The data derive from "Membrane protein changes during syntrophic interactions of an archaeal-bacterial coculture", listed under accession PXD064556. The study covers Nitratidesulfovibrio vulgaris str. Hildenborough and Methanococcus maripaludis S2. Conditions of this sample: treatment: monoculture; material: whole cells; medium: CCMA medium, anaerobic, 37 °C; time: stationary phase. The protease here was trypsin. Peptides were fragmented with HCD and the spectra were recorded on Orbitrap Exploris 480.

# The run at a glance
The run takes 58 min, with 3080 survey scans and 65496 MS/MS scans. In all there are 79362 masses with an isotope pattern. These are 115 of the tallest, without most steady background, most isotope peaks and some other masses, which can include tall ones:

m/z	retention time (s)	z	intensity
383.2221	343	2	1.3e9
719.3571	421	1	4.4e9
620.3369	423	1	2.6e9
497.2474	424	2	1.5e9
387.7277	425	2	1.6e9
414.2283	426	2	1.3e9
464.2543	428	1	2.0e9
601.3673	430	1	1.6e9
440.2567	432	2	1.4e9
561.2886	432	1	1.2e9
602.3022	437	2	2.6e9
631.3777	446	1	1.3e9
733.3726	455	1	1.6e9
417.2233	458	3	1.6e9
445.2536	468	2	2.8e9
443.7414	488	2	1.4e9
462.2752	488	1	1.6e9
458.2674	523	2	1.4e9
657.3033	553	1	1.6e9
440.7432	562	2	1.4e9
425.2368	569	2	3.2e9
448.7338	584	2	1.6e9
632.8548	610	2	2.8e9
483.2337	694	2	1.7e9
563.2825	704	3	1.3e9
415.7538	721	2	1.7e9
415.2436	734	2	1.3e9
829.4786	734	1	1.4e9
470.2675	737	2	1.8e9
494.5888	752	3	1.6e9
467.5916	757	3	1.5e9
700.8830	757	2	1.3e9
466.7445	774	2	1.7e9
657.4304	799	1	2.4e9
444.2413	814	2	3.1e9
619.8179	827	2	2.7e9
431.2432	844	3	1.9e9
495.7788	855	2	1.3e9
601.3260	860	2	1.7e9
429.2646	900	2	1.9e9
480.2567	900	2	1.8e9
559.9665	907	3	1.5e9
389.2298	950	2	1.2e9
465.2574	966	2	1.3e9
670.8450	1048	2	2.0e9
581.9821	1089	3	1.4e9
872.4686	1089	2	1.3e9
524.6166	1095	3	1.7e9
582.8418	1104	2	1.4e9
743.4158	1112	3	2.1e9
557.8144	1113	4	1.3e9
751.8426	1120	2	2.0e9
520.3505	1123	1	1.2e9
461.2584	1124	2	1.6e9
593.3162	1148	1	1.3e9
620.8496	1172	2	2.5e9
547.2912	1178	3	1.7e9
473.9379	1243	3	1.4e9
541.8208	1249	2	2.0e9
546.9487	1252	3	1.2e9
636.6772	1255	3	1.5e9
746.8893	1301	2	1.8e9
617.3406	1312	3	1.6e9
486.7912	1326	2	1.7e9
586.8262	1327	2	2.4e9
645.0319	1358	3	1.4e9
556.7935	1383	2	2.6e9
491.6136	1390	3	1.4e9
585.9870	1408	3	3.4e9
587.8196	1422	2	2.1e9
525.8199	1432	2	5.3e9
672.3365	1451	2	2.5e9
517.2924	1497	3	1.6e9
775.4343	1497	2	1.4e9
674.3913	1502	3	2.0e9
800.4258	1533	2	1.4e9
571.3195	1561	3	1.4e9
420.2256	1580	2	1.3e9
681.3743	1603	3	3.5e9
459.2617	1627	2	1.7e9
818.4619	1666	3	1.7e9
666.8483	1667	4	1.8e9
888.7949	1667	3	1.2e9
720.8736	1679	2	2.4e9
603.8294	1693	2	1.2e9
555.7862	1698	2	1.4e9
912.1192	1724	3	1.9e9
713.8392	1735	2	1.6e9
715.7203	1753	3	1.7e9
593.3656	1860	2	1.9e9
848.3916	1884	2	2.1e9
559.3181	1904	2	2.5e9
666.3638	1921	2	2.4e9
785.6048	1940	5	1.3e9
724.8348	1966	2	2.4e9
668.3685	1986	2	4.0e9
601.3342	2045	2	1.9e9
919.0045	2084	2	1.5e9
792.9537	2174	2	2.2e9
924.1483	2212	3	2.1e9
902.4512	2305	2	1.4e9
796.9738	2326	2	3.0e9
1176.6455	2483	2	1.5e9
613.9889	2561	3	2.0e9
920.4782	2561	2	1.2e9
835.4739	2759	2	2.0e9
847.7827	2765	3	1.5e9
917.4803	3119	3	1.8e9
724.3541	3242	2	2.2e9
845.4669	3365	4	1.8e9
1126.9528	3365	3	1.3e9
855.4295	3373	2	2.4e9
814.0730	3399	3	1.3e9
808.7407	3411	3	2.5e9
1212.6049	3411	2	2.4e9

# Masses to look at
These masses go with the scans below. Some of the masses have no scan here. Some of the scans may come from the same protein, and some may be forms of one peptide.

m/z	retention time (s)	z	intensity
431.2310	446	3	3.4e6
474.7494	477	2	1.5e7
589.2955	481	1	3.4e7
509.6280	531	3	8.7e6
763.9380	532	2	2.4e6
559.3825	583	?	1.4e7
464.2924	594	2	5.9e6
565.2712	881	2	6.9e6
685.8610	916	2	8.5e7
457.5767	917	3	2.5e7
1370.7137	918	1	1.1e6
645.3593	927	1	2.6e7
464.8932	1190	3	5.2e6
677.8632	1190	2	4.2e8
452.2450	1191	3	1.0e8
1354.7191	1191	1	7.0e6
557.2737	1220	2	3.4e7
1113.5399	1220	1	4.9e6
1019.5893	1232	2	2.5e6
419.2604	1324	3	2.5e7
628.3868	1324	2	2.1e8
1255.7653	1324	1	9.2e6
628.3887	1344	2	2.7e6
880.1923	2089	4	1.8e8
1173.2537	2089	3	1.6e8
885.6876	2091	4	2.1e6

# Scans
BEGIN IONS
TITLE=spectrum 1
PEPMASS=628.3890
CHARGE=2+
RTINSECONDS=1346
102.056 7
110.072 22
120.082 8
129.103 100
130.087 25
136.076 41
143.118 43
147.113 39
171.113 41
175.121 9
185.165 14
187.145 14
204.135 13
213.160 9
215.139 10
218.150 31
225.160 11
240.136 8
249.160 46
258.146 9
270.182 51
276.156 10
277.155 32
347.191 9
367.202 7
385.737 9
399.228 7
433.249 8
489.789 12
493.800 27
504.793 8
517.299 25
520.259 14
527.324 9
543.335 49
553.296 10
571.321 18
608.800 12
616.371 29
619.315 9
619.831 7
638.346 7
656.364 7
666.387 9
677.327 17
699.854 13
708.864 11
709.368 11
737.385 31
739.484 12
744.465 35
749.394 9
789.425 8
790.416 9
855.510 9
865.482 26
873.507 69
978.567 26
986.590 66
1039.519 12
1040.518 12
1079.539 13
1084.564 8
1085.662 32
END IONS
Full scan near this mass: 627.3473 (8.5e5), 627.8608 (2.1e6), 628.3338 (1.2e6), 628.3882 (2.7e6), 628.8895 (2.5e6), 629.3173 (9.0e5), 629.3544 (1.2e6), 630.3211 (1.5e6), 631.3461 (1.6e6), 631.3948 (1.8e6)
Marked peaks: immonium E (102.06) | y1-H2O (129.10) | y1-NH3 (130.09) | a2 (143.12) | y1 (147.11) | b2 (171.11) | internal IV-CO (185.17) | internal IV (213.16) | y2 (218.15) | internal EK-H2O (240.14) | internal EK (258.15) | b3 (270.18) | y3 (347.19) | internal VGLE (399.23) | y9 2+ (493.80) | y5 (517.30) | y10 2+ (543.34) | y6 (616.37) | y7 (744.47) | y8 (873.51) | y9 (986.59) | y10 (1085.66)
Proposed peptides:
  GIVIEKVGLEAK, confident, 99%
Source protein: Small ribosomal subunit protein uS12 (rps12, Q6LXI4)
Probably co-isolated: RYVEELTSTHISVYGK (3+, m/z 628.00): y2 (204.14) | y3 (367.20) | y5 (553.30) | y6 (666.39) | b5 (677.33) | b6 (790.42) | b9 (1079.54)

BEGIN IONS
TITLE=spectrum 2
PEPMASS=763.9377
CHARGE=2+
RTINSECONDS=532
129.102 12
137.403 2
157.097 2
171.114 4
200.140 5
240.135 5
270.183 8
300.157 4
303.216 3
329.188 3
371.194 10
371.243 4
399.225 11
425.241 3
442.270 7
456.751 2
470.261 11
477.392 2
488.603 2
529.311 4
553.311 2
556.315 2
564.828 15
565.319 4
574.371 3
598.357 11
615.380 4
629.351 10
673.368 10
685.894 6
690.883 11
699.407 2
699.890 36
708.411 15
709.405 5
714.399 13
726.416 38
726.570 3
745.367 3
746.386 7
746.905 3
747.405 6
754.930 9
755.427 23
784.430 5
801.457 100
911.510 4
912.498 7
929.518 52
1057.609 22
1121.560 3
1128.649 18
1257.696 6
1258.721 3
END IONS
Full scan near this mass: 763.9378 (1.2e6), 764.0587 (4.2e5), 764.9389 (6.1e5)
Marked peaks: a2 (129.10) | b2 (157.10) | internal GL (171.11) | internal AK (200.14) | b3 (270.18) | internal GLE (300.16) | y2 (303.22) | internal GLEA (371.19) | b4 (399.23) | a5 (442.27) | y8-NH3 2+ (456.75) | b5 (470.26) | y9 2+ (529.31) | y10-NH3 2+ (556.32) | y10 2+ (564.83) | y5 (574.37) | b6 (598.36) | y11 2+ (629.35) | y12 2+ (685.89) | b13 2+ (690.88) | b7-H2O (708.41) | y13 2+ (714.40) | b7 (726.42) | parent-H2O 2+ (754.93) | parent-NH3 2+ (755.43) | y7-NH3 (784.43) | y7 (801.46) | y8-H2O (911.51) | y8-NH3 (912.50) | y8 (929.52) | y9 (1057.61) | y10 (1128.65) | y11 (1257.70)
Proposed peptides:
  VGLEAKQP(+15.99)NSAIRK, leaning, 75%
  another sequence or form, doubtful, 25%
Source protein: Small ribosomal subunit protein uS12 (rps12, Q6LXI4), if the peptide is right

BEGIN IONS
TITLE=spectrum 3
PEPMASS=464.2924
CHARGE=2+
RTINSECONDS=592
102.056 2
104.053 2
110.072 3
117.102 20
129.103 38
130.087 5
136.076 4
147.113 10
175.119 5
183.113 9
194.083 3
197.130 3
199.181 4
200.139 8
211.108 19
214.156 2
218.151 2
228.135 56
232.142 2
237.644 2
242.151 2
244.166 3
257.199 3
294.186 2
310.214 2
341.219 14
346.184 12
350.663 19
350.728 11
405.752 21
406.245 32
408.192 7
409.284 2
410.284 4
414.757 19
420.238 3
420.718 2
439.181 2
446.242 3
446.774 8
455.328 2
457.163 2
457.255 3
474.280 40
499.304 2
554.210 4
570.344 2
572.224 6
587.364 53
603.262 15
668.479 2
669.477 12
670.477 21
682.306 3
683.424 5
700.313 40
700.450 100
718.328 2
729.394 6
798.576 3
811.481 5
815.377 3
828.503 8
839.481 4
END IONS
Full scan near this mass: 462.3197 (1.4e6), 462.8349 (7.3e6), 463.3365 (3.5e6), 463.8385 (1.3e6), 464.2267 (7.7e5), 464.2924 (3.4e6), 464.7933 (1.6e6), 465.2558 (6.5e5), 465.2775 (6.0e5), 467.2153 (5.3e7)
Marked peaks: y1 (175.12) | a2 (200.14) | b2-NH3 (211.11) | internal QL-CO (214.16) | b2 (228.14) | y2 (232.14) | y4 2+ (237.64) | internal QL (242.15) | y5 2+ (294.19) | b3 (341.22) | y3 (346.18) | y6 2+ (350.73) | y7-NH3 2+ (406.25) | y7 2+ (414.76) | y4-NH3 (457.26) | y4 (474.28) | y5 (587.36) | y6-NH3 (683.42) | y6 (700.45) | y7-NH3 (811.48) | y7 (828.50)
Proposed peptides:
  VQLIKNGR, confident, 99%
Source protein: Small ribosomal subunit protein uS12 (rps12, Q6LXI4)

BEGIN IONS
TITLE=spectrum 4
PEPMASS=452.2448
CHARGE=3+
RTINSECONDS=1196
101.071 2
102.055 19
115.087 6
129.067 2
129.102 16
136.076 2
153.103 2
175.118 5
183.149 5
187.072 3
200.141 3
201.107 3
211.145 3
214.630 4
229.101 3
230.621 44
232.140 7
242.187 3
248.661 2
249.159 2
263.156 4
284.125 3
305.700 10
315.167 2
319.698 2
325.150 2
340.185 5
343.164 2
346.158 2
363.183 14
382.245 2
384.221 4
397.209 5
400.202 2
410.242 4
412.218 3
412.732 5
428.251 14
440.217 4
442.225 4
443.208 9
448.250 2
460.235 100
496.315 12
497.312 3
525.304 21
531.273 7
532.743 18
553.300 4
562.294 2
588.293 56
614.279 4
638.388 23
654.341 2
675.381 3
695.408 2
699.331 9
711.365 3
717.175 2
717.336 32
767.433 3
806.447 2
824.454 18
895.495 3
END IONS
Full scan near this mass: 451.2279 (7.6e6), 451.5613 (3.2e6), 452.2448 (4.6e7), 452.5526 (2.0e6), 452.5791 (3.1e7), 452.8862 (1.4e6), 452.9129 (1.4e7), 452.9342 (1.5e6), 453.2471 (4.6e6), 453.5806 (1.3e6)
Marked peaks: internal GA-CO (101.07) | immonium E (102.06) | internal GA (129.07) | y1 (175.12) | internal PL-CO (183.15) | internal AD (187.07) | internal KA (200.14) | internal PM-CO (201.11) | internal PL (211.15) | b4 2+ (214.63) | internal PM (229.10) | y4 2+ (230.62) | y2 (232.14) | b2 (242.19) | b5 2+ (263.16) | internal ADP (284.13) | internal KAD (315.17) | b6 2+ (319.70) | internal PLE (340.19) | y3-NH3 (346.16) | y3 (363.18) | b7 2+ (384.22) | internal ADPL (397.21) | b4-H2O (410.24) | internal KADP (412.22) | b8 2+ (412.73) | b4 (428.25) | y4-H2O (442.23) | y4-NH3 (443.21) | b9 2+ (448.25) | y4 (460.24) | a5 (497.31) | b5 (525.30) | y5 (531.27) | b11 2+ (562.29) | y6 (588.29) | b6 (638.39) | y7-H2O (699.33) | y7 (717.34) | b7 (767.43) | b8-H2O (806.45) | b8 (824.45) | b9 (895.50)
Proposed peptides:
  LKADPLEGAPMGR, confident, 98%
Source protein: Small ribosomal subunit protein uS12 (rps12, Q6LXI4)

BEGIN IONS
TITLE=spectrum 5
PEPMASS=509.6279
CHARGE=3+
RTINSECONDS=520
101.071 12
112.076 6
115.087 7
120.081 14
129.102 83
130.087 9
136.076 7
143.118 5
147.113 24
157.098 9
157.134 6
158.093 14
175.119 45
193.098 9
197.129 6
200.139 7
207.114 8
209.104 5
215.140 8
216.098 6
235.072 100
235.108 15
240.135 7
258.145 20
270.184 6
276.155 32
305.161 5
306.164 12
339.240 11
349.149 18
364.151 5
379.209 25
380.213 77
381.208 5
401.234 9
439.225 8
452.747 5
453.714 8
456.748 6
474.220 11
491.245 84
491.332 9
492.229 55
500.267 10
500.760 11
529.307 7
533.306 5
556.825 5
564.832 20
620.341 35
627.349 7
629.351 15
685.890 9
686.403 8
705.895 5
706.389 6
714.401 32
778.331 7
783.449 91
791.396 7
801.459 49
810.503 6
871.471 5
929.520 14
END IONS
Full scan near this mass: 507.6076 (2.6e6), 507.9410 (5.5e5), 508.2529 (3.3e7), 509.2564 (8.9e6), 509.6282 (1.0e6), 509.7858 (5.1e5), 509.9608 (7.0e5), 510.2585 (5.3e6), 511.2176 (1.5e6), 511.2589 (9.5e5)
Marked peaks: immonium Q (101.07) | a2 (129.10) | y1-NH3 (130.09) | y1 (147.11) | b2 (157.10) | y3-NH3 2+ (200.14) | b3 (270.18) | b4-H2O (381.21) | y7 2+ (401.23) | y8-NH3 2+ (456.75) | y9 2+ (529.31) | y10 2+ (564.83) | y11-H2O 2+ (620.34) | y11 2+ (629.35) | y12 2+ (685.89) | y13-NH3 2+ (705.90) | y13 2+ (714.40) | y7-H2O (783.45) | y7 (801.46) | y8 (929.52)
Proposed peptides:
  VGLEAKQP(+15.99)NSAIRK, leaning, 65%
  another sequence or form, doubtful, 35%
Source protein: Small ribosomal subunit protein uS12 (rps12, Q6LXI4), if the peptide is right

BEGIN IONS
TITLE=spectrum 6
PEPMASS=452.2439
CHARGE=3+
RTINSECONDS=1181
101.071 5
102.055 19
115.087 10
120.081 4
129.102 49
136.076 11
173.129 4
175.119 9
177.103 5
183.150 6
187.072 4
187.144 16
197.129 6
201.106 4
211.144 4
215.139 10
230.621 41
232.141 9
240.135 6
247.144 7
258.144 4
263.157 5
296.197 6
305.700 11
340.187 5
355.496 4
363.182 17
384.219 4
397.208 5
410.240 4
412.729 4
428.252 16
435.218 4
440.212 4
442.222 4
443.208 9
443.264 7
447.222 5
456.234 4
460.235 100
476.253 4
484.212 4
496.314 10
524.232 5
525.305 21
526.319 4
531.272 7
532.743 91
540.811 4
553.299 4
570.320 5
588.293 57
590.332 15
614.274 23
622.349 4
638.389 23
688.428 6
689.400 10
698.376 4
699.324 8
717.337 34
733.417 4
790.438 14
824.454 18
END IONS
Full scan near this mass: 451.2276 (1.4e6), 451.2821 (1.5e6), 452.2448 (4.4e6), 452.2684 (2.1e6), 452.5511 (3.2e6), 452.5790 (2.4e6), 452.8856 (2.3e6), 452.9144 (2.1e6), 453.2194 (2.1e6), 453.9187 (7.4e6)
Same precursor as scan 4 and at about the same time. The peaks in common include scan 4's y1, y2, y3, y4, y4 2+, y5, y6 and y7.
Marked peaks: immonium E (102.06) | y1 (175.12) | internal PL-CO (183.15) | internal AD (187.07) | internal PL (211.14) | y4 2+ (230.62) | y2 (232.14) | b5 2+ (263.16) | b3-NH3 (296.20) | internal PLE (340.19) | y3 (363.18) | b7 2+ (384.22) | internal ADPL (397.21) | b4-H2O (410.24) | b8 2+ (412.73) | b4 (428.25) | y4-H2O (442.22) | y4-NH3 (443.21) | y4 (460.24) | b5 (525.31) | y5 (531.27) | y6 (588.29) | b6 (638.39) | y7-H2O (699.32) | y7 (717.34) | b8 (824.45)
Proposed peptides:
  LKADPLEGAPMGR, confident, 98%
Source protein: Small ribosomal subunit protein uS12 (rps12, Q6LXI4)

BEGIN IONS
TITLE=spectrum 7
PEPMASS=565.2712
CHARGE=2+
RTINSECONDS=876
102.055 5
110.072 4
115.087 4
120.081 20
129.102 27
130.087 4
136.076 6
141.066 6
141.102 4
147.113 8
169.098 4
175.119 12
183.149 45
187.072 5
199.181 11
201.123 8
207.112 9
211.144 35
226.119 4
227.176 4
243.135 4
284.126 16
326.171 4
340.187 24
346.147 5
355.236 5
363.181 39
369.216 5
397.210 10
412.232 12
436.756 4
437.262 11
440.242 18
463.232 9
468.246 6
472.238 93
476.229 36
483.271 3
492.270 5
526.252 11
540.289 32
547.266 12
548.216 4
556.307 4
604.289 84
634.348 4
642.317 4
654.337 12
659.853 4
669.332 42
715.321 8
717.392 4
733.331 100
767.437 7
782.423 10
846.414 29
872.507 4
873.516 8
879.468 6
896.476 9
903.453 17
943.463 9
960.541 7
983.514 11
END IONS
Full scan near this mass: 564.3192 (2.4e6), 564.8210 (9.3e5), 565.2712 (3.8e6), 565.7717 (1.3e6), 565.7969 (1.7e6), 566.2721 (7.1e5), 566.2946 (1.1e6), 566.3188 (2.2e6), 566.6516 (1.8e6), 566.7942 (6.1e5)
Marked peaks: immonium E (102.06) | internal AP-CO (141.10) | internal AP (169.10) | y1 (175.12) | internal PL-CO (183.15) | b2 (187.07) | internal PL (211.14) | internal GAP (226.12) | internal LE (243.14) | b3 (284.13) | internal DPL (326.17) | internal PLE (340.19) | a4 (369.22) | b4 (397.21) | y4-CH4SO (412.23) | y9-CH4SO 2+ (440.24) | y9-H2O 2+ (463.23) | internal PLEGA (468.25) | y9 2+ (472.24) | y4 (476.23) | y5-CH4SO (483.27) | b5 (526.25) | y6-CH4SO (540.29) | y5 (547.27) | y6 (604.29) | y7-CH4SO (669.33) | y7-H2O (715.32) | y7 (733.33) | y8 (846.41) | y9-CH4SO (879.47) | y9 (943.46)
Proposed peptides:
  ADPLEGAPM(+15.99)GR, confident, 99%
Source protein: Small ribosomal subunit protein uS12 (rps12, Q6LXI4)

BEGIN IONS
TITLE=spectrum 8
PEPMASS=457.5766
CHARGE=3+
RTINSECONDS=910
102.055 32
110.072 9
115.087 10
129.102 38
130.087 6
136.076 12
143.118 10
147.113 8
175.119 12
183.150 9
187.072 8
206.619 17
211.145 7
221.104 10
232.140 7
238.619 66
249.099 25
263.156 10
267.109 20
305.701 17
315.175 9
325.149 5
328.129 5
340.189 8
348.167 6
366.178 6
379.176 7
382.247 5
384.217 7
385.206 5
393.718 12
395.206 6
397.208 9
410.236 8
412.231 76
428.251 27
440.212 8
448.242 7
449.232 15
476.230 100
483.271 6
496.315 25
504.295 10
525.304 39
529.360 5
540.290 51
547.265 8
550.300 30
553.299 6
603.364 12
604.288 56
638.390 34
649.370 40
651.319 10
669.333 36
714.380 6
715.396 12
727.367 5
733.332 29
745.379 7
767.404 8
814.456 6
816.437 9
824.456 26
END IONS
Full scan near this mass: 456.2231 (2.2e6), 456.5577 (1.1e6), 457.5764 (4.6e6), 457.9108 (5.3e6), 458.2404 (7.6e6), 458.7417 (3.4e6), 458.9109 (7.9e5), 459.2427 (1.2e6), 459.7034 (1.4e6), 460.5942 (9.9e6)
Compared with scan 4, this peptide measures about 16.00 Da heavier. Shared peaks include scan 4's b4, b5, b5 2+, b6, b7 2+, b8, y1 and y2. Shifted by that mass, divided by the ion's charge: that scan's y3 to 379.18, y4 to 476.23, y4 2+ to 238.62, y5 to 547.27, y6 to 604.29.
Marked peaks: immonium E (102.06) | y1 (175.12) | y4-CH4SO 2+ (206.62) | y2 (232.14) | y4 2+ (238.62) | b5 2+ (263.16) | internal PLE (340.19) | y3 (379.18) | b7 2+ (384.22) | internal ADPL (397.21) | b4-H2O (410.24) | y4-CH4SO (412.23) | b4 (428.25) | y4 (476.23) | y5-CH4SO (483.27) | b5 (525.30) | y6-CH4SO (540.29) | y5 (547.27) | y6 (604.29) | b6 (638.39) | y7-CH4SO (669.33) | y7 (733.33) | b8 (824.46)
Proposed peptides:
  LKADPLEGAPM(+15.99)GR, confident, 99%
Source protein: Small ribosomal subunit protein uS12 (rps12, Q6LXI4)

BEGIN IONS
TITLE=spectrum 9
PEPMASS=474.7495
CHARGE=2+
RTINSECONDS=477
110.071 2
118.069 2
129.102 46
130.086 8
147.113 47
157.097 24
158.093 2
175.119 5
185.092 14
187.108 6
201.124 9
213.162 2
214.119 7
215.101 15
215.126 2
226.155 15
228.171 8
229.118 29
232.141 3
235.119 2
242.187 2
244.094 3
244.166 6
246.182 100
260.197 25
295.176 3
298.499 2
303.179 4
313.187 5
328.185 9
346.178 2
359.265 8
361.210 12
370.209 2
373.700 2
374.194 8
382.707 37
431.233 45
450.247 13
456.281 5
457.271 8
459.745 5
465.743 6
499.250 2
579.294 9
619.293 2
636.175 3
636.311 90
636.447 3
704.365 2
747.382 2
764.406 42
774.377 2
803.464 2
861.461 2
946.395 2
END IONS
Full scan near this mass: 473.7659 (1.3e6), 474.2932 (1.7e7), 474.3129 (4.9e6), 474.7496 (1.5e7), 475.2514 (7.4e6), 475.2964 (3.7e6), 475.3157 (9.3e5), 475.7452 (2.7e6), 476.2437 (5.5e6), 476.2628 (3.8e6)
Marked peaks: a2 (157.10) | y1-NH3 (158.09) | y1 (175.12) | b2 (185.09) | internal PK (226.16) | y2 (232.14) | b3-H2O (295.18) | y3 (303.18) | b3 (313.19) | b4 (370.21) | y7-H2O 2+ (373.70) | y7-NH3 2+ (374.19) | y7 2+ (382.71) | y8 2+ (431.23) | y4 (450.25) | parent-H2O 2+ (465.74) | b5 (499.25) | y5 (579.29) | y6 (636.31) | y7-NH3 (747.38) | y7 (764.41) | b8 (774.38) | y8 (861.46)
Proposed peptides:
  SPKGEFAGR, confident, 99%
Source protein: Small ribosomal subunit protein uS12 (rps12, Q6LXI4)

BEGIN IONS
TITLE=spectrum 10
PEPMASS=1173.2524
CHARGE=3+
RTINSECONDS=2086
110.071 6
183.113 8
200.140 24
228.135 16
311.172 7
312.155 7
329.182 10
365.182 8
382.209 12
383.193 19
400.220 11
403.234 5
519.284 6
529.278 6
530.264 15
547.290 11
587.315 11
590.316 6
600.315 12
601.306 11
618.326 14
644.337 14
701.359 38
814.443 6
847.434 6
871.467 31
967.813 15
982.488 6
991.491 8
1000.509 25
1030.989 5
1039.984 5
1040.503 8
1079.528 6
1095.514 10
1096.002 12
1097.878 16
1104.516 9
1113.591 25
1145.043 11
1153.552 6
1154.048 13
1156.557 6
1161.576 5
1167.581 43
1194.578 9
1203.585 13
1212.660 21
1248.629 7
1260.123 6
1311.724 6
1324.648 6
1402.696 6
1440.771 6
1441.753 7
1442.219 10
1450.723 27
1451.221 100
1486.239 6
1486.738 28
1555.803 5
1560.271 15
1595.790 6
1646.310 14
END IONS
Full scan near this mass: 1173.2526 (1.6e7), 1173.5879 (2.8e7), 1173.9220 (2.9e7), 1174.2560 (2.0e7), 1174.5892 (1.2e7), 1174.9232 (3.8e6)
Marked peaks: immonium H (110.07) | a2 (200.14) | b2 (228.14) | b3-H2O (311.17) | b3-NH3 (312.16) | b3 (329.18) | b4-H2O (382.21) | b4-NH3 (383.19) | b4 (400.22) | y4 (403.23) | b5-H2O (529.28) | b5-NH3 (530.26) | b5 (547.29) | y6 (587.32) | b6-H2O (600.32) | b6 (618.33) | y7 (644.34) | y8 (701.36) | y9 (814.44) | y10 (871.47) | y11 (1000.51) | y12 (1113.59) | b21-NH3 2+ (1145.04) | b21 2+ (1153.55) | b21 2+ 13C (1154.05) | parent-NH3 3+ (1167.58) | b22-NH3 2+ (1194.58) | y13 (1212.66) | y14 (1311.72) | y15 (1440.77) | y28 2+ (1450.72) | y29 2+ (1486.24) | y16 (1555.80)
Proposed peptides:
  QVTAFAPGNHAINFIDEHDEVVIEGIGGPSGQAK, confident, 99%
Source protein: Small ribosomal subunit protein uS12 (rps12, Q6LXI4)

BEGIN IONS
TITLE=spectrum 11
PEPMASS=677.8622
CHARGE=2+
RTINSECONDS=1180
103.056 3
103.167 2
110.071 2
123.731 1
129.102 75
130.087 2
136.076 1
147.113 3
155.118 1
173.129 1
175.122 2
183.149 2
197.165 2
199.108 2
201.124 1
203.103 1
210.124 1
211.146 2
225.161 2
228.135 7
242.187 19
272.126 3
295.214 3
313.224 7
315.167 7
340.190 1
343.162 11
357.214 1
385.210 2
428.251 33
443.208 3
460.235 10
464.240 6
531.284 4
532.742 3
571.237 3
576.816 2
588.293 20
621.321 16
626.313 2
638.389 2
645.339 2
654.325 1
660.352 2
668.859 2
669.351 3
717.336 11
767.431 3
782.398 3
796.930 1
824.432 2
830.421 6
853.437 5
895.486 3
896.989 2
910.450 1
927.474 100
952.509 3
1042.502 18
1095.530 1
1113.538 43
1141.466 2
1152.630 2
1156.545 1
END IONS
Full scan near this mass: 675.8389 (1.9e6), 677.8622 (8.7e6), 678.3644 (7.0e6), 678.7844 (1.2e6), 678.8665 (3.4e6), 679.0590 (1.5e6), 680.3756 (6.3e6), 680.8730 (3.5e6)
The same neutral mass as scan 6, in a different charge state and at about the same time. Shared peaks include scan 6's b4, b6, y4, y6 and y7.
Marked peaks: internal PL-CO (183.15) | internal PL (211.15) | b2-NH3 (225.16) | b2 (242.19) | b3-H2O (295.21) | b3 (313.22) | internal KAD (315.17) | internal PLE (340.19) | b4 (428.25) | y4-NH3 (443.21) | y4 (460.24) | y9 2+ (464.24) | y6 (588.29) | y12 2+ (621.32) | b6 (638.39) | parent-H2O 2+ (668.86) | parent-NH3 2+ (669.35) | y7 (717.34) | b7 (767.43) | y8 (830.42) | b9 (895.49) | y9-NH3 (910.45) | y9 (927.47) | y10 (1042.50) | y11-H2O (1095.53) | y11 (1113.54)
Proposed peptides:
  LKADPLEGAPMGR, confident, 99%
Source protein: Small ribosomal subunit protein uS12 (rps12, Q6LXI4)

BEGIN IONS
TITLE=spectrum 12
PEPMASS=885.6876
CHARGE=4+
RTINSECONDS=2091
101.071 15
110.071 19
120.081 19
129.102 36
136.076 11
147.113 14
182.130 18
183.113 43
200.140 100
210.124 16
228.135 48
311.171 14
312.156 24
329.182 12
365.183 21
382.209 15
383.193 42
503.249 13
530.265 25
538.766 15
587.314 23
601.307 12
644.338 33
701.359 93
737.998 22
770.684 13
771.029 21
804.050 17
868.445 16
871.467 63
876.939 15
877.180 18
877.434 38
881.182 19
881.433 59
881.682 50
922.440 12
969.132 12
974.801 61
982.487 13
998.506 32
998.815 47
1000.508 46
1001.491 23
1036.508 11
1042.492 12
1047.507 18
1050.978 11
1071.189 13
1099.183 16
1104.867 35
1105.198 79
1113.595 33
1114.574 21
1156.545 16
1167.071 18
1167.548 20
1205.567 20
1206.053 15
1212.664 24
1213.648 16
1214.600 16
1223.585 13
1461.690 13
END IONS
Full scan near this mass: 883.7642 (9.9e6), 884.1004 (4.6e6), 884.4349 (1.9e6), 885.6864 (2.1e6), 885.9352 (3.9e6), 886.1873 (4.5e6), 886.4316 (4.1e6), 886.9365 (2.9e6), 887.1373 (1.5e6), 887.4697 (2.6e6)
Marked peaks: a1 (101.07) | immonium H (110.07) | immonium F (120.08) | y1-H2O (129.10) | y1 (147.11) | a2 (200.14) | b2-H2O (210.12) | b2 (228.14) | b3-H2O (311.17) | b3-NH3 (312.16) | b3 (329.18) | b4-H2O (382.21) | b4-NH3 (383.19) | b10-H2O 2+ (503.25) | b5-NH3 (530.27) | b11-H2O 2+ (538.77) | y6 (587.31) | b6-NH3 (601.31) | y7 (644.34) | y8 (701.36) | y10 (871.47) | parent-H2O 4+ (881.18) | parent-NH3 4+ (881.43) | parent-NH3 4+ 13C (881.68) | y18 2+ (922.44) | y28 3+ (974.80) | y11-H2O (982.49) | y11 (1000.51) | y20 2+ (1036.51) | y30 3+ (1047.51) | y31 3+ (1071.19) | y32 3+ (1104.87) | y32 3+ 13C (1105.20) | y12 (1113.60) | y22 2+ (1167.07) | b22-NH3 2+ (1205.57) | y13 (1212.66) | y23-H2O 2+ (1214.60) | y23 2+ (1223.59) | y28 2+ (1461.69)
Proposed peptides:
  QVTAFAPGNHAINFIDEHDEVVIEGIGGPSGQAK plus a sodium ion in place of a proton (+21.982 Da), site not determined, tentative, 40%
  another sequence or form, tentative, 60%
Source protein: Small ribosomal subunit protein uS12 (rps12, Q6LXI4), if the peptide is right

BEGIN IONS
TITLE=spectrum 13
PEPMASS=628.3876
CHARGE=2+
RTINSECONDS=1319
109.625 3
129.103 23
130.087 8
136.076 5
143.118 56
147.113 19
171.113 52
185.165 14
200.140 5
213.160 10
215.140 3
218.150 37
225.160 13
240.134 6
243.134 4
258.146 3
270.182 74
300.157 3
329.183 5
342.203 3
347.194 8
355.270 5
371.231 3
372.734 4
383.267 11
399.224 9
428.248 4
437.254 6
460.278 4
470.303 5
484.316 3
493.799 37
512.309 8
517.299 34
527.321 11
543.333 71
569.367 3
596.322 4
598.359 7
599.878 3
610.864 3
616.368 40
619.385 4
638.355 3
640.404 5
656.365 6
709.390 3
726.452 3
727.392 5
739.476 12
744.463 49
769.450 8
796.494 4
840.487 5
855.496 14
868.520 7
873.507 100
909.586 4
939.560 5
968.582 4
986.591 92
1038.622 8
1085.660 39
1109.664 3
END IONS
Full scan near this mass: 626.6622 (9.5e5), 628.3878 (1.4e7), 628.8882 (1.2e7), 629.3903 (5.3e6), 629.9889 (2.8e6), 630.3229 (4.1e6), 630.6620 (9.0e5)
The same precursor as scan 1 and at about the same time. The peaks in common include that scan's y5, y6, y7, y8, y9, y9 2+, y10 and y10 2+.
Marked peaks: y1-H2O (129.10) | y1-NH3 (130.09) | a2 (143.12) | y1 (147.11) | b2 (171.11) | internal IV-CO (185.17) | y2-H2O (200.14) | internal IV (213.16) | internal IE-CO (215.14) | y2 (218.15) | internal EK-H2O (240.13) | internal IE (243.13) | internal EK (258.15) | b3 (270.18) | internal GLE (300.16) | y3-H2O (329.18) | internal VIE (342.20) | y3 (347.19) | a4 (355.27) | internal IEK (371.23) | y7 2+ (372.73) | b4 (383.27) | internal VGLE (399.22) | y8-H2O 2+ (428.25) | y8 2+ (437.25) | y4 (460.28) | a5 (484.32) | y9 2+ (493.80) | b5 (512.31) | y5 (517.30) | y10 2+ (543.33) | y6-H2O (598.36) | y11 2+ (599.88) | y6 (616.37) | parent-H2O 2+ (619.39) | b6 (640.40) | y7-H2O (726.45) | b7 (739.48) | y7 (744.46) | b8 (796.49) | y8-H2O (855.50) | y8 (873.51) | b9 (909.59) | y9-H2O (968.58) | y9 (986.59) | b10 (1038.62) | y10 (1085.66) | b11 (1109.66)
Proposed peptides:
  GIVIEKVGLEAK, confident, 99%
Source protein: Small ribosomal subunit protein uS12 (rps12, Q6LXI4)

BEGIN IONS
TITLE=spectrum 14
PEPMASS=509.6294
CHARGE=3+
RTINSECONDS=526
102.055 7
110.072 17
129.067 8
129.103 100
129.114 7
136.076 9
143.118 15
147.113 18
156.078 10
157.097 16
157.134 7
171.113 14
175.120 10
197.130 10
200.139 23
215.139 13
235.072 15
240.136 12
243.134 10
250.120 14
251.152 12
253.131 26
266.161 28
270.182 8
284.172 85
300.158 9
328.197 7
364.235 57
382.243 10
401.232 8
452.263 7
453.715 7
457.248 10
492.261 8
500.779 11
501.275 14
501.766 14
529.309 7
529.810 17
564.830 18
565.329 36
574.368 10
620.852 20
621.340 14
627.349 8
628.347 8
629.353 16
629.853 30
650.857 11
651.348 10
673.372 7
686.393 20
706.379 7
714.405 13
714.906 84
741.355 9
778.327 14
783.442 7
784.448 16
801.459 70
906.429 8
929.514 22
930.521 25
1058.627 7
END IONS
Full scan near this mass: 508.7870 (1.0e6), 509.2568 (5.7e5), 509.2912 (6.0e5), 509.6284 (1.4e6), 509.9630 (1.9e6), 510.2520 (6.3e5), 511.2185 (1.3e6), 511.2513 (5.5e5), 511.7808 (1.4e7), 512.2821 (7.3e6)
Marked peaks: immonium E (102.06) | a2 (129.10) | immonium R (129.11) | y1 (147.11) | b2 (157.10) | y3-NH3 2+ (200.14) | b3 (270.18) | internal GLE (300.16) | internal AKQ (328.20) | y7 2+ (401.23) | y9 2+ (529.31) | y10 2+ (564.83) | y5 (574.37) | y11 2+ (629.35) | y13 2+ (714.41) | y7-H2O (783.44) | y7 (801.46) | y8 (929.51) | y8 13C (930.52)
Proposed peptides:
  VGLEAKQP(+15.99)NSAIRK, leaning, 70%
  another sequence or form, doubtful, 30%
Source protein: Small ribosomal subunit protein uS12 (rps12, Q6LXI4), if the peptide is right

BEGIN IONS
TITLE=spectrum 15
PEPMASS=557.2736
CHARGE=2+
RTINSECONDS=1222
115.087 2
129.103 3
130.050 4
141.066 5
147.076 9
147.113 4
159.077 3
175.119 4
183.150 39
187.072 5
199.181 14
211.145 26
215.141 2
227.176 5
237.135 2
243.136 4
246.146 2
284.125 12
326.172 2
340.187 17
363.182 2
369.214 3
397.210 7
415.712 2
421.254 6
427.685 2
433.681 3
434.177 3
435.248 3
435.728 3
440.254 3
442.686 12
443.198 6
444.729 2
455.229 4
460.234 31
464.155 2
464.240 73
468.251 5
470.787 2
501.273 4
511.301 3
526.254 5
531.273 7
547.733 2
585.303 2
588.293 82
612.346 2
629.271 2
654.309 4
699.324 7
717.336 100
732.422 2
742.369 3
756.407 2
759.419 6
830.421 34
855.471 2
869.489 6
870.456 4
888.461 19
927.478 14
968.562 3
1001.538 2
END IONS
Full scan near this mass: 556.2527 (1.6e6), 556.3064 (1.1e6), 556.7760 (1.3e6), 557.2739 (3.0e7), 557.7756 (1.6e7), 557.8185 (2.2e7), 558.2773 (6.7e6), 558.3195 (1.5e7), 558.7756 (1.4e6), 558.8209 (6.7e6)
Against scan 7, this peptide measures about 16.00 Da lighter. Recurring here: scan 7's b2, b3, b4, b5 and y1. Moved by the same mass: scan 7's y4 to 460.23, y5 to 531.27, y6 to 588.29, y7 to 717.34, y8 to 830.42.
Marked peaks: a2 (159.08) | y1 (175.12) | internal PL-CO (183.15) | b2 (187.07) | internal PL (211.15) | internal LE-CO (215.14) | internal LE (243.14) | b3 (284.13) | internal DPL (326.17) | internal PLE (340.19) | y3 (363.18) | a4 (369.21) | b4 (397.21) | y8 2+ (415.71) | y4 (460.23) | y9 2+ (464.24) | b5 (526.25) | y5 (531.27) | y6 (588.29) | b7 (654.31) | y7-H2O (699.32) | y7 (717.34) | y8 (830.42) | y9 (927.48)
Proposed peptides:
  ADPLEGAPMGR, confident, 99%
Source protein: Small ribosomal subunit protein uS12 (rps12, Q6LXI4)
Probably co-isolated: LIEFTHNIK (2+, m/z 557.82): y1 (147.11) | b2 (227.18) | y4 (511.30) | y5 (612.35) | y6 (759.42) | y7 (888.46) | y8 (1001.54)

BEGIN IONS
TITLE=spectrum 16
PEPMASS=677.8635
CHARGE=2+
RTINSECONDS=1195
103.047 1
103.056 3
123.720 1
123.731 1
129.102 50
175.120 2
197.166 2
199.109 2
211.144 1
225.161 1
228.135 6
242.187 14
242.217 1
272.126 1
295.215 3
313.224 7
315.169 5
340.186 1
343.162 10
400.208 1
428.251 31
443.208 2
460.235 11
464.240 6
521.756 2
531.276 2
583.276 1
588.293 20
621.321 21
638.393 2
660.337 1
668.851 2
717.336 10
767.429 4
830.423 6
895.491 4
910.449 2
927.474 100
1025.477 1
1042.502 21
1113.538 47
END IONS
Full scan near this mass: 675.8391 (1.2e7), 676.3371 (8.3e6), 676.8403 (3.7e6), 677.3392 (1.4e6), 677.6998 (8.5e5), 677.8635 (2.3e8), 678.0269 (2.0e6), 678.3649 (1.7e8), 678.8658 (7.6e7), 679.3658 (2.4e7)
Same neutral mass as scan 4, at another charge and at about the same time. Shared peaks include that scan's b6, b7, b9, y1, y4, y5, y6 and y7.
Marked peaks: y1 (175.12) | internal PL (211.14) | b2-NH3 (225.16) | b2 (242.19) | b3-H2O (295.22) | b3 (313.22) | internal KAD (315.17) | internal PLE (340.19) | b4 (428.25) | y4-NH3 (443.21) | y4 (460.24) | y9 2+ (464.24) | y10 2+ (521.76) | y5 (531.28) | y6 (588.29) | y12 2+ (621.32) | b6 (638.39) | parent-H2O 2+ (668.85) | y7 (717.34) | b7 (767.43) | y8 (830.42) | b9 (895.49) | y9-NH3 (910.45) | y9 (927.47) | y10-NH3 (1025.48) | y10 (1042.50) | y11 (1113.54)
Proposed peptides:
  LKADPLEGAPMGR, confident, 99%
Source protein: Small ribosomal subunit protein uS12 (rps12, Q6LXI4)

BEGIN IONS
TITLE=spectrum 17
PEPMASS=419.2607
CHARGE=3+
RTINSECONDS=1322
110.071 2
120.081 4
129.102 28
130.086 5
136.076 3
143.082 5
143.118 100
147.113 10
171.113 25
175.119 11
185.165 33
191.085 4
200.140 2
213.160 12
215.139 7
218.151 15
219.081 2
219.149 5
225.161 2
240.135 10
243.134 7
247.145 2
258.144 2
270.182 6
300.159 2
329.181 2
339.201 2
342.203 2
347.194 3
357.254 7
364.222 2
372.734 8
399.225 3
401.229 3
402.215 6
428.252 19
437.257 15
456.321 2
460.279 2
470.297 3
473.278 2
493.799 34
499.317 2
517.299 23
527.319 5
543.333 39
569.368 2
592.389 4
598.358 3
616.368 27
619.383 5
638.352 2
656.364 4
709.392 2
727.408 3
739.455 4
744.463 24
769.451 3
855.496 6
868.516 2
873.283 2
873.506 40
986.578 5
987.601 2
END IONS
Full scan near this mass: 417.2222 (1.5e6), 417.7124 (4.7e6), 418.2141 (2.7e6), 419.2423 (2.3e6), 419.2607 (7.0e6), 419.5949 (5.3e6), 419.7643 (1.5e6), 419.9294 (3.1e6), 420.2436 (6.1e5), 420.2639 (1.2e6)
The same neutral mass as scan 13, at another charge and at about the same time. Recurring here: that scan's y5, y6, y7, y7 2+, y8, y8 2+, y9 2+ and y10 2+.
Marked peaks: y1-H2O (129.10) | y1-NH3 (130.09) | a2 (143.12) | y1 (147.11) | b2 (171.11) | internal IV-CO (185.17) | y2-H2O (200.14) | internal IV (213.16) | internal IE-CO (215.14) | y2 (218.15) | internal EK-H2O (240.14) | internal IE (243.13) | internal EK (258.14) | b3 (270.18) | internal GLE (300.16) | y3-H2O (329.18) | internal VIE (342.20) | y3 (347.19) | y7-NH3 2+ (364.22) | y7 2+ (372.73) | internal VGLE (399.23) | y8-H2O 2+ (428.25) | y8 2+ (437.26) | y4 (460.28) | internal VIEK (470.30) | y9 2+ (493.80) | y5 (517.30) | y10 2+ (543.33) | y6-H2O (598.36) | y6 (616.37) | y7 (744.46) | y8-H2O (855.50) | y8 (873.51)
Proposed peptides:
  GIVIEKVGLEAK, confident, 99%
Source protein: Small ribosomal subunit protein uS12 (rps12, Q6LXI4)

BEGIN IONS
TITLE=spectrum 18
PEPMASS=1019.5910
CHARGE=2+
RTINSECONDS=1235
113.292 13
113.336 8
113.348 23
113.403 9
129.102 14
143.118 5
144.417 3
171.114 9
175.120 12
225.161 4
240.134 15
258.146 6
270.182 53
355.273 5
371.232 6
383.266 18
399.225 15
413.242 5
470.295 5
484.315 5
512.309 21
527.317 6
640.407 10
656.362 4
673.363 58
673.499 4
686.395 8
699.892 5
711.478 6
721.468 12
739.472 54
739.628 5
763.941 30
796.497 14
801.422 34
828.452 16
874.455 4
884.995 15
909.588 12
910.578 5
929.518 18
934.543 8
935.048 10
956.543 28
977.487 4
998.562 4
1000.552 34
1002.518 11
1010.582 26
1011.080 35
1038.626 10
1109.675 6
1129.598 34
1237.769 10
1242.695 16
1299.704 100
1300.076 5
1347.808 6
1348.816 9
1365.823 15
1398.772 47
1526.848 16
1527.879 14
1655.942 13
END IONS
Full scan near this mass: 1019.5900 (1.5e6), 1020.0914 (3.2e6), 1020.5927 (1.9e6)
Against scan 1, the neutral mass is about 782.40 Da heavier. The peaks in common include scan 1's b2 and b3. Moved by the same mass: scan 1's y1 to 929.52 (y8 here), y2 to 1000.55 (y9 here), y3 to 1129.60 (y10 here), y5 to 1299.70 (y12 here), y6 to 1398.77 (y13 here).
Marked peaks: a2 (143.12) | b2 (171.11) | y1 (175.12) | internal EK-H2O (240.13) | internal EK (258.15) | b3 (270.18) | a4 (355.27) | internal IEK (371.23) | b4 (383.27) | internal VGLE (399.23) | internal VIEK (470.30) | a5 (484.32) | b5 (512.31) | b6 (640.41) | y6 (673.36) | y13 2+ (699.89) | a7 (711.48) | b7-H2O (721.47) | b7 (739.47) | y14 2+ (763.94) | b8 (796.50) | y7 (801.42) | y15 2+ (828.45) | y16 2+ (885.00) | b9 (909.59) | y8 (929.52) | y17 2+ (934.54) | y17 2+ 13C (935.05) | y9 (1000.55) | parent-H2O 2+ (1010.58) | parent-NH3 2+ (1011.08) | b10 (1038.63) | b11 (1109.68) | y10 (1129.60) | b12 (1237.77) | y11 (1242.70) | y12 (1299.70) | b13-H2O (1347.81) | b13-H2O 13C (1348.82) | b13 (1365.82) | y13 (1398.77) | y14 (1526.85)
Proposed peptides:
  GIVIEKVGLEAKQP(+15.99)NSAIR, leaning, 70%
  another sequence or form, doubtful, 30%
Source protein: Small ribosomal subunit protein uS12 (rps12, Q6LXI4), if the peptide is right

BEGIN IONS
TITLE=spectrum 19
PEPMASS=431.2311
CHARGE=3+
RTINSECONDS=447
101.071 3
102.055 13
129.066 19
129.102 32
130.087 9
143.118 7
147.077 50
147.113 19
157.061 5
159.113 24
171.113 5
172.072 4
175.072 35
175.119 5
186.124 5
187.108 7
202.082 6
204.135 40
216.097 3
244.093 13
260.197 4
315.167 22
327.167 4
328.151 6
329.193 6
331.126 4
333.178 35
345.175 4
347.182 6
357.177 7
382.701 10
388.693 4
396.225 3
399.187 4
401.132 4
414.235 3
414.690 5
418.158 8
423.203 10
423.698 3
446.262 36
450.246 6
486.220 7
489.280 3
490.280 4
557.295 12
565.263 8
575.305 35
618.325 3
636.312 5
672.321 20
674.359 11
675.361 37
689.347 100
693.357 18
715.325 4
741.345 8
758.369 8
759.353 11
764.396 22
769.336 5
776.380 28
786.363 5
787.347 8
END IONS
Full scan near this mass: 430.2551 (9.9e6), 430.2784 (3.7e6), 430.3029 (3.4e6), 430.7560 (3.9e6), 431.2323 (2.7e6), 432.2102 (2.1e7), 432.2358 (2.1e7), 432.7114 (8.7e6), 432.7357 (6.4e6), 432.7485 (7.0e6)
Compared with scan 9, the neutral mass is about 343.19 Da heavier. Recurring here: that scan's y1, y4, y6, y7 and y7 2+.
Marked peaks: a2 (101.07) | immonium E (102.06) | b2 (129.07) | y1 (175.12) | b3 (216.10) | b4-NH3 (327.17) | y7 2+ (382.70) | y4 (450.25) | y6 (636.31) | y7 (764.40)
Proposed peptides:
  AGSKSPKGEFAGR, fairly confident, 90%
Source protein: Small ribosomal subunit protein uS12 (rps12, Q6LXI4)
Probably co-isolated: SSNEIEGK (2+, m/z 432.21): y1 (147.11) | b2 (175.07) | y2 (204.14) | y3 (333.18) | b4 (418.16) | y4 (446.26) | y5 (575.31) | y6 (689.35) | y7 (776.38)

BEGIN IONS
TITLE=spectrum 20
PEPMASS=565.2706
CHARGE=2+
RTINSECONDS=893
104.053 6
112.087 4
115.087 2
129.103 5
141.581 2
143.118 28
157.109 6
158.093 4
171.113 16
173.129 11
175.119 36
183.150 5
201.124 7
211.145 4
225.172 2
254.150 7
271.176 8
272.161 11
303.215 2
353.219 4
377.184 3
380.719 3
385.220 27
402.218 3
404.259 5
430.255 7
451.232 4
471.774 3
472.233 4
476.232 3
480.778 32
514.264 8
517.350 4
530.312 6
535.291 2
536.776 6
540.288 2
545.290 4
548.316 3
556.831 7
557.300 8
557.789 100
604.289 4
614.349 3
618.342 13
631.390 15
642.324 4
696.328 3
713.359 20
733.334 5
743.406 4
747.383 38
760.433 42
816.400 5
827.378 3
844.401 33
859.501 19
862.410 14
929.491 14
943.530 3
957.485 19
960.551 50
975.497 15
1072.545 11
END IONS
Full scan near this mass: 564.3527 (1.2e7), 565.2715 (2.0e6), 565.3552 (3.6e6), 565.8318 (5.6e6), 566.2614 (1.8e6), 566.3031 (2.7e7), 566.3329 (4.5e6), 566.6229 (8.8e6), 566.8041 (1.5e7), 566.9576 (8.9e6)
Same precursor as scan 7 and at about the same time. Shared peaks include that scan's y1, y4, y6, y7 and y9 2+.
Marked peaks: immonium M (104.05) | immonium R-NH3 (112.09) | y1-H2O (157.11) | y1-NH3 (158.09) | y1 (175.12) | y9 2+ (472.23) | y4 (476.23) | y6-CH4SO (540.29) | y6 (604.29) | y7 (733.33)
Proposed peptides:
  ADPLEGAPM(+15.99)GR, fairly confident, 90%
Source protein: Small ribosomal subunit protein uS12 (rps12, Q6LXI4)
Probably co-isolated: AVTVENLTKR (2+, m/z 565.83): b2 (171.11) | b3 (272.16) | y2 (303.22) | y4 (517.35) | y5 (631.39) | y6 (760.43) | y7 (859.50) | y8 (960.55)

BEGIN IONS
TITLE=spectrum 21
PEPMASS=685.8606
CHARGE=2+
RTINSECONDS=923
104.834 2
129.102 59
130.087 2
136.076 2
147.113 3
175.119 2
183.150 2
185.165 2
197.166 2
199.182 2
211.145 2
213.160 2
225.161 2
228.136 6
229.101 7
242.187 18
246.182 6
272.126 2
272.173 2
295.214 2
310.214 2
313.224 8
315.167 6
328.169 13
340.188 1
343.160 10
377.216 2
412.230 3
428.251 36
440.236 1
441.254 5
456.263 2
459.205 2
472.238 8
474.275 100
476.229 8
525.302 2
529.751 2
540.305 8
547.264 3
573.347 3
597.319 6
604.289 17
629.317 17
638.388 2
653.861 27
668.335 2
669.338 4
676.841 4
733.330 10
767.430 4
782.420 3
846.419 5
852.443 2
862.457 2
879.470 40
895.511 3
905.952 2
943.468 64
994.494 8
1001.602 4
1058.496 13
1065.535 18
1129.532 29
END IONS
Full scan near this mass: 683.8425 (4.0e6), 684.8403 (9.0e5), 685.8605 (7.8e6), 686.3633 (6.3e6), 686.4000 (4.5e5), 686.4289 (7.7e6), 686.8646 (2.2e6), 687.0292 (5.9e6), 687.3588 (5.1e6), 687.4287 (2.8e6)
Same neutral mass as scan 8, in a different charge state and at about the same time. The peaks in common include that scan's b4, b5, b6, y1, y4, y5, y6 and y7.
Marked peaks: y1 (175.12) | internal PL-CO (183.15) | internal PL (211.15) | b2-NH3 (225.16) | b2 (242.19) | b3-H2O (295.21) | b3 (313.22) | internal KAD (315.17) | internal PLE (340.19) | y4-CH4SO (412.23) | b4 (428.25) | y9-CH4SO 2+ (440.24) | y4-NH3 (459.21) | y9 2+ (472.24) | y4 (476.23) | b5 (525.30) | y10 2+ (529.75) | y5 (547.26) | y12-CH4SO 2+ (597.32) | y6 (604.29) | y12 2+ (629.32) | b6 (638.39) | parent-CH4SO 2+ (653.86) | y7 (733.33) | b7 (767.43) | y8-CH4SO (782.42) | y8 (846.42) | y9-CH4SO (879.47) | y9 (943.47) | y10-CH4SO (994.49) | y10 (1058.50) | y11-CH4SO (1065.54) | y11 (1129.53)
Proposed peptides:
  LKADPLEGAPM(+15.99)GR, confident, 99%
Source protein: Small ribosomal subunit protein uS12 (rps12, Q6LXI4)

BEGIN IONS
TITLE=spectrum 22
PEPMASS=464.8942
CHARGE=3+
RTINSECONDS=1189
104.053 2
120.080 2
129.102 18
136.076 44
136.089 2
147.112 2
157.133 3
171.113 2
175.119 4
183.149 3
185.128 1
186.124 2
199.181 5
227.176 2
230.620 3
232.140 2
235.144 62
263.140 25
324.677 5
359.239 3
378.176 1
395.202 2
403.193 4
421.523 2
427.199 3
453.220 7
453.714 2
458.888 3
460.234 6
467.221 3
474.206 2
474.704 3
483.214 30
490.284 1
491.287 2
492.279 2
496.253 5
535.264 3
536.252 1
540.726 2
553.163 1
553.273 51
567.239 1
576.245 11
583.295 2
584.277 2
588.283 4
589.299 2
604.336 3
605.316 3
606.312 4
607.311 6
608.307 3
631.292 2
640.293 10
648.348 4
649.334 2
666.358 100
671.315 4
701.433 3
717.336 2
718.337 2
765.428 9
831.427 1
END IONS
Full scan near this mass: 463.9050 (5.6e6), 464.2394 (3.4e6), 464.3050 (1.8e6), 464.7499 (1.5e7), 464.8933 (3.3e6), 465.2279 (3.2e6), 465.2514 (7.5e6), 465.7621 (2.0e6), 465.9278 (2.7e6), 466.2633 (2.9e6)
Relative to scan 4, the neutral mass is about 37.95 Da heavier. Recurring here: that scan's y1, y2, y4 and y4 2+. Moved by the same mass, divided by the ion's charge: scan 4's b7 2+ to 403.19, b9 2+ to 467.22.
Marked peaks: immonium M (104.05) | y1 (175.12) | y4 2+ (230.62) | y2 (232.14) | b7 2+ (403.19) | y12 3+ (427.20) | parent-H2O 3+ (458.89) | y4 (460.23) | b9 2+ (467.22) | y9-H2O 2+ (474.21) | y9-NH3 2+ (474.70) | y9 2+ (483.21) | y10 2+ (540.73) | y11-H2O 2+ (567.24) | y11 2+ (576.25) | y12-H2O 2+ (631.29) | y12 2+ (640.29)
Proposed peptides:
  LKADPLEGAPMGR with a calcium ion in place of two protons (+37.947 Da); the site is not settled, fairly confident, 90%
Source protein: Small ribosomal subunit protein uS12 (rps12, Q6LXI4)

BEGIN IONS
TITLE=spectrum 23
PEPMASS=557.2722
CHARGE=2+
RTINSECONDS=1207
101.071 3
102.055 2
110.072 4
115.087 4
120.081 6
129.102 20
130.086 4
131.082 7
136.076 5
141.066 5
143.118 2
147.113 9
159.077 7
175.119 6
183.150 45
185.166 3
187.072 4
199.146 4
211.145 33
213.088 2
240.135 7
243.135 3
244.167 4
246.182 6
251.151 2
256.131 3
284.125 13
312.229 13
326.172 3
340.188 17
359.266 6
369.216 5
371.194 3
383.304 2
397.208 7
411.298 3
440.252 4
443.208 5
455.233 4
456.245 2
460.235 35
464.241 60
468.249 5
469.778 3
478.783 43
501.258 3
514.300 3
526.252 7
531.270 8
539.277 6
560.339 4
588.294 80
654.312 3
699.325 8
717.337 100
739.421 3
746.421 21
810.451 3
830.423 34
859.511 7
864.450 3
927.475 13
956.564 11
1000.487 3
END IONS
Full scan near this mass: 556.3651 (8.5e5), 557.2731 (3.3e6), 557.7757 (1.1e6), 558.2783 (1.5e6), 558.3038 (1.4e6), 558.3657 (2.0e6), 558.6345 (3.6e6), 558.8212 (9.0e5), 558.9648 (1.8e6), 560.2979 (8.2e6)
The same precursor as scan 15 and at about the same time. Shared peaks include scan 15's y1, y4, y5, y6, y7, y8, y9 and y9 2+.
Marked peaks: immonium E (102.06) | a2 (159.08) | y1 (175.12) | internal PL-CO (183.15) | b2 (187.07) | internal PL (211.15) | internal DP (213.09) | internal LE (243.14) | a3 (256.13) | b3 (284.13) | internal DPL (326.17) | internal PLE (340.19) | a4 (369.22) | internal LEGA (371.19) | b4 (397.21) | y4-NH3 (443.21) | y9-H2O 2+ (455.23) | y4 (460.24) | y9 2+ (464.24) | internal PLEGA (468.25) | b5 (526.25) | y5 (531.27) | y6 (588.29) | b7 (654.31) | y7-H2O (699.33) | y7 (717.34) | y8 (830.42) | y9 (927.48)
Proposed peptides:
  ADPLEGAPMGR, confident, 99%
Source protein: Small ribosomal subunit protein uS12 (rps12, Q6LXI4)

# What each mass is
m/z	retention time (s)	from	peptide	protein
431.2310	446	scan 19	AGSKSPKGEFAGR	rps12
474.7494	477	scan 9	SPKGEFAGR	rps12
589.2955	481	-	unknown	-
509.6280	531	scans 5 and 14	VGLEAKQP(+15.99)NSAIRK (uncertain)	rps12, if the peptide is right
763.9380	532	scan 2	VGLEAKQP(+15.99)NSAIRK (uncertain)	rps12, if the peptide is right
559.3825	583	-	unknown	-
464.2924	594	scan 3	VQLIKNGR	rps12
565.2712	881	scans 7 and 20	ADPLEGAPM(+15.99)GR	rps12
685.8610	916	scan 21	LKADPLEGAPM(+15.99)GR	rps12
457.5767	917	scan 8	LKADPLEGAPM(+15.99)GR	rps12
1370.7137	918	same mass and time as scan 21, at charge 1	LKADPLEGAPM(+15.99)GR	rps12
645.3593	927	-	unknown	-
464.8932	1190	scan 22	LKADPLEGAPMGR with a calcium ion in place of two protons (+37.947 Da); the site is not settled	rps12
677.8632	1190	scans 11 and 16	LKADPLEGAPMGR	rps12
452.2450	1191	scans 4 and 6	LKADPLEGAPMGR	rps12
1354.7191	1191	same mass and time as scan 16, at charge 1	LKADPLEGAPMGR	rps12
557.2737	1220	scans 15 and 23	ADPLEGAPMGR	rps12
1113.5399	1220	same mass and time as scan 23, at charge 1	ADPLEGAPMGR	rps12
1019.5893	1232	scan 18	GIVIEKVGLEAKQP(+15.99)NSAIR (uncertain)	rps12, if the peptide is right
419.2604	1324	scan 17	GIVIEKVGLEAK	rps12
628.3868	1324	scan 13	GIVIEKVGLEAK	rps12
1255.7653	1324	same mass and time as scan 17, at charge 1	GIVIEKVGLEAK	rps12
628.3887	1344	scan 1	GIVIEKVGLEAK	rps12
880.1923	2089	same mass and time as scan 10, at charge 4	QVTAFAPGNHAINFIDEHDEVVIEGIGGPSGQAK	rps12
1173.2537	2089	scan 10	QVTAFAPGNHAINFIDEHDEVVIEGIGGPSGQAK	rps12
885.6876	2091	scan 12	QVTAFAPGNHAINFIDEHDEVVIEGIGGPSGQAK + a sodium ion in place of a proton (+21.982 Da) (site open) (only a guess)	rps12, if the peptide is right

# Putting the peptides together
- Scans 1, 3, 4, 6, 7, 8, 9, 10, 11, 13, 15, 16, 17, 19, 20, 21, 22 and 23: 7 peptides of Small ribosomal subunit protein uS12 (rps12, Q6LXI4). These scans cover residues 2-14, 39-63 and 75-116 of its 147 residues. Scans 2, 5, 12, 14 and 18 may belong here too.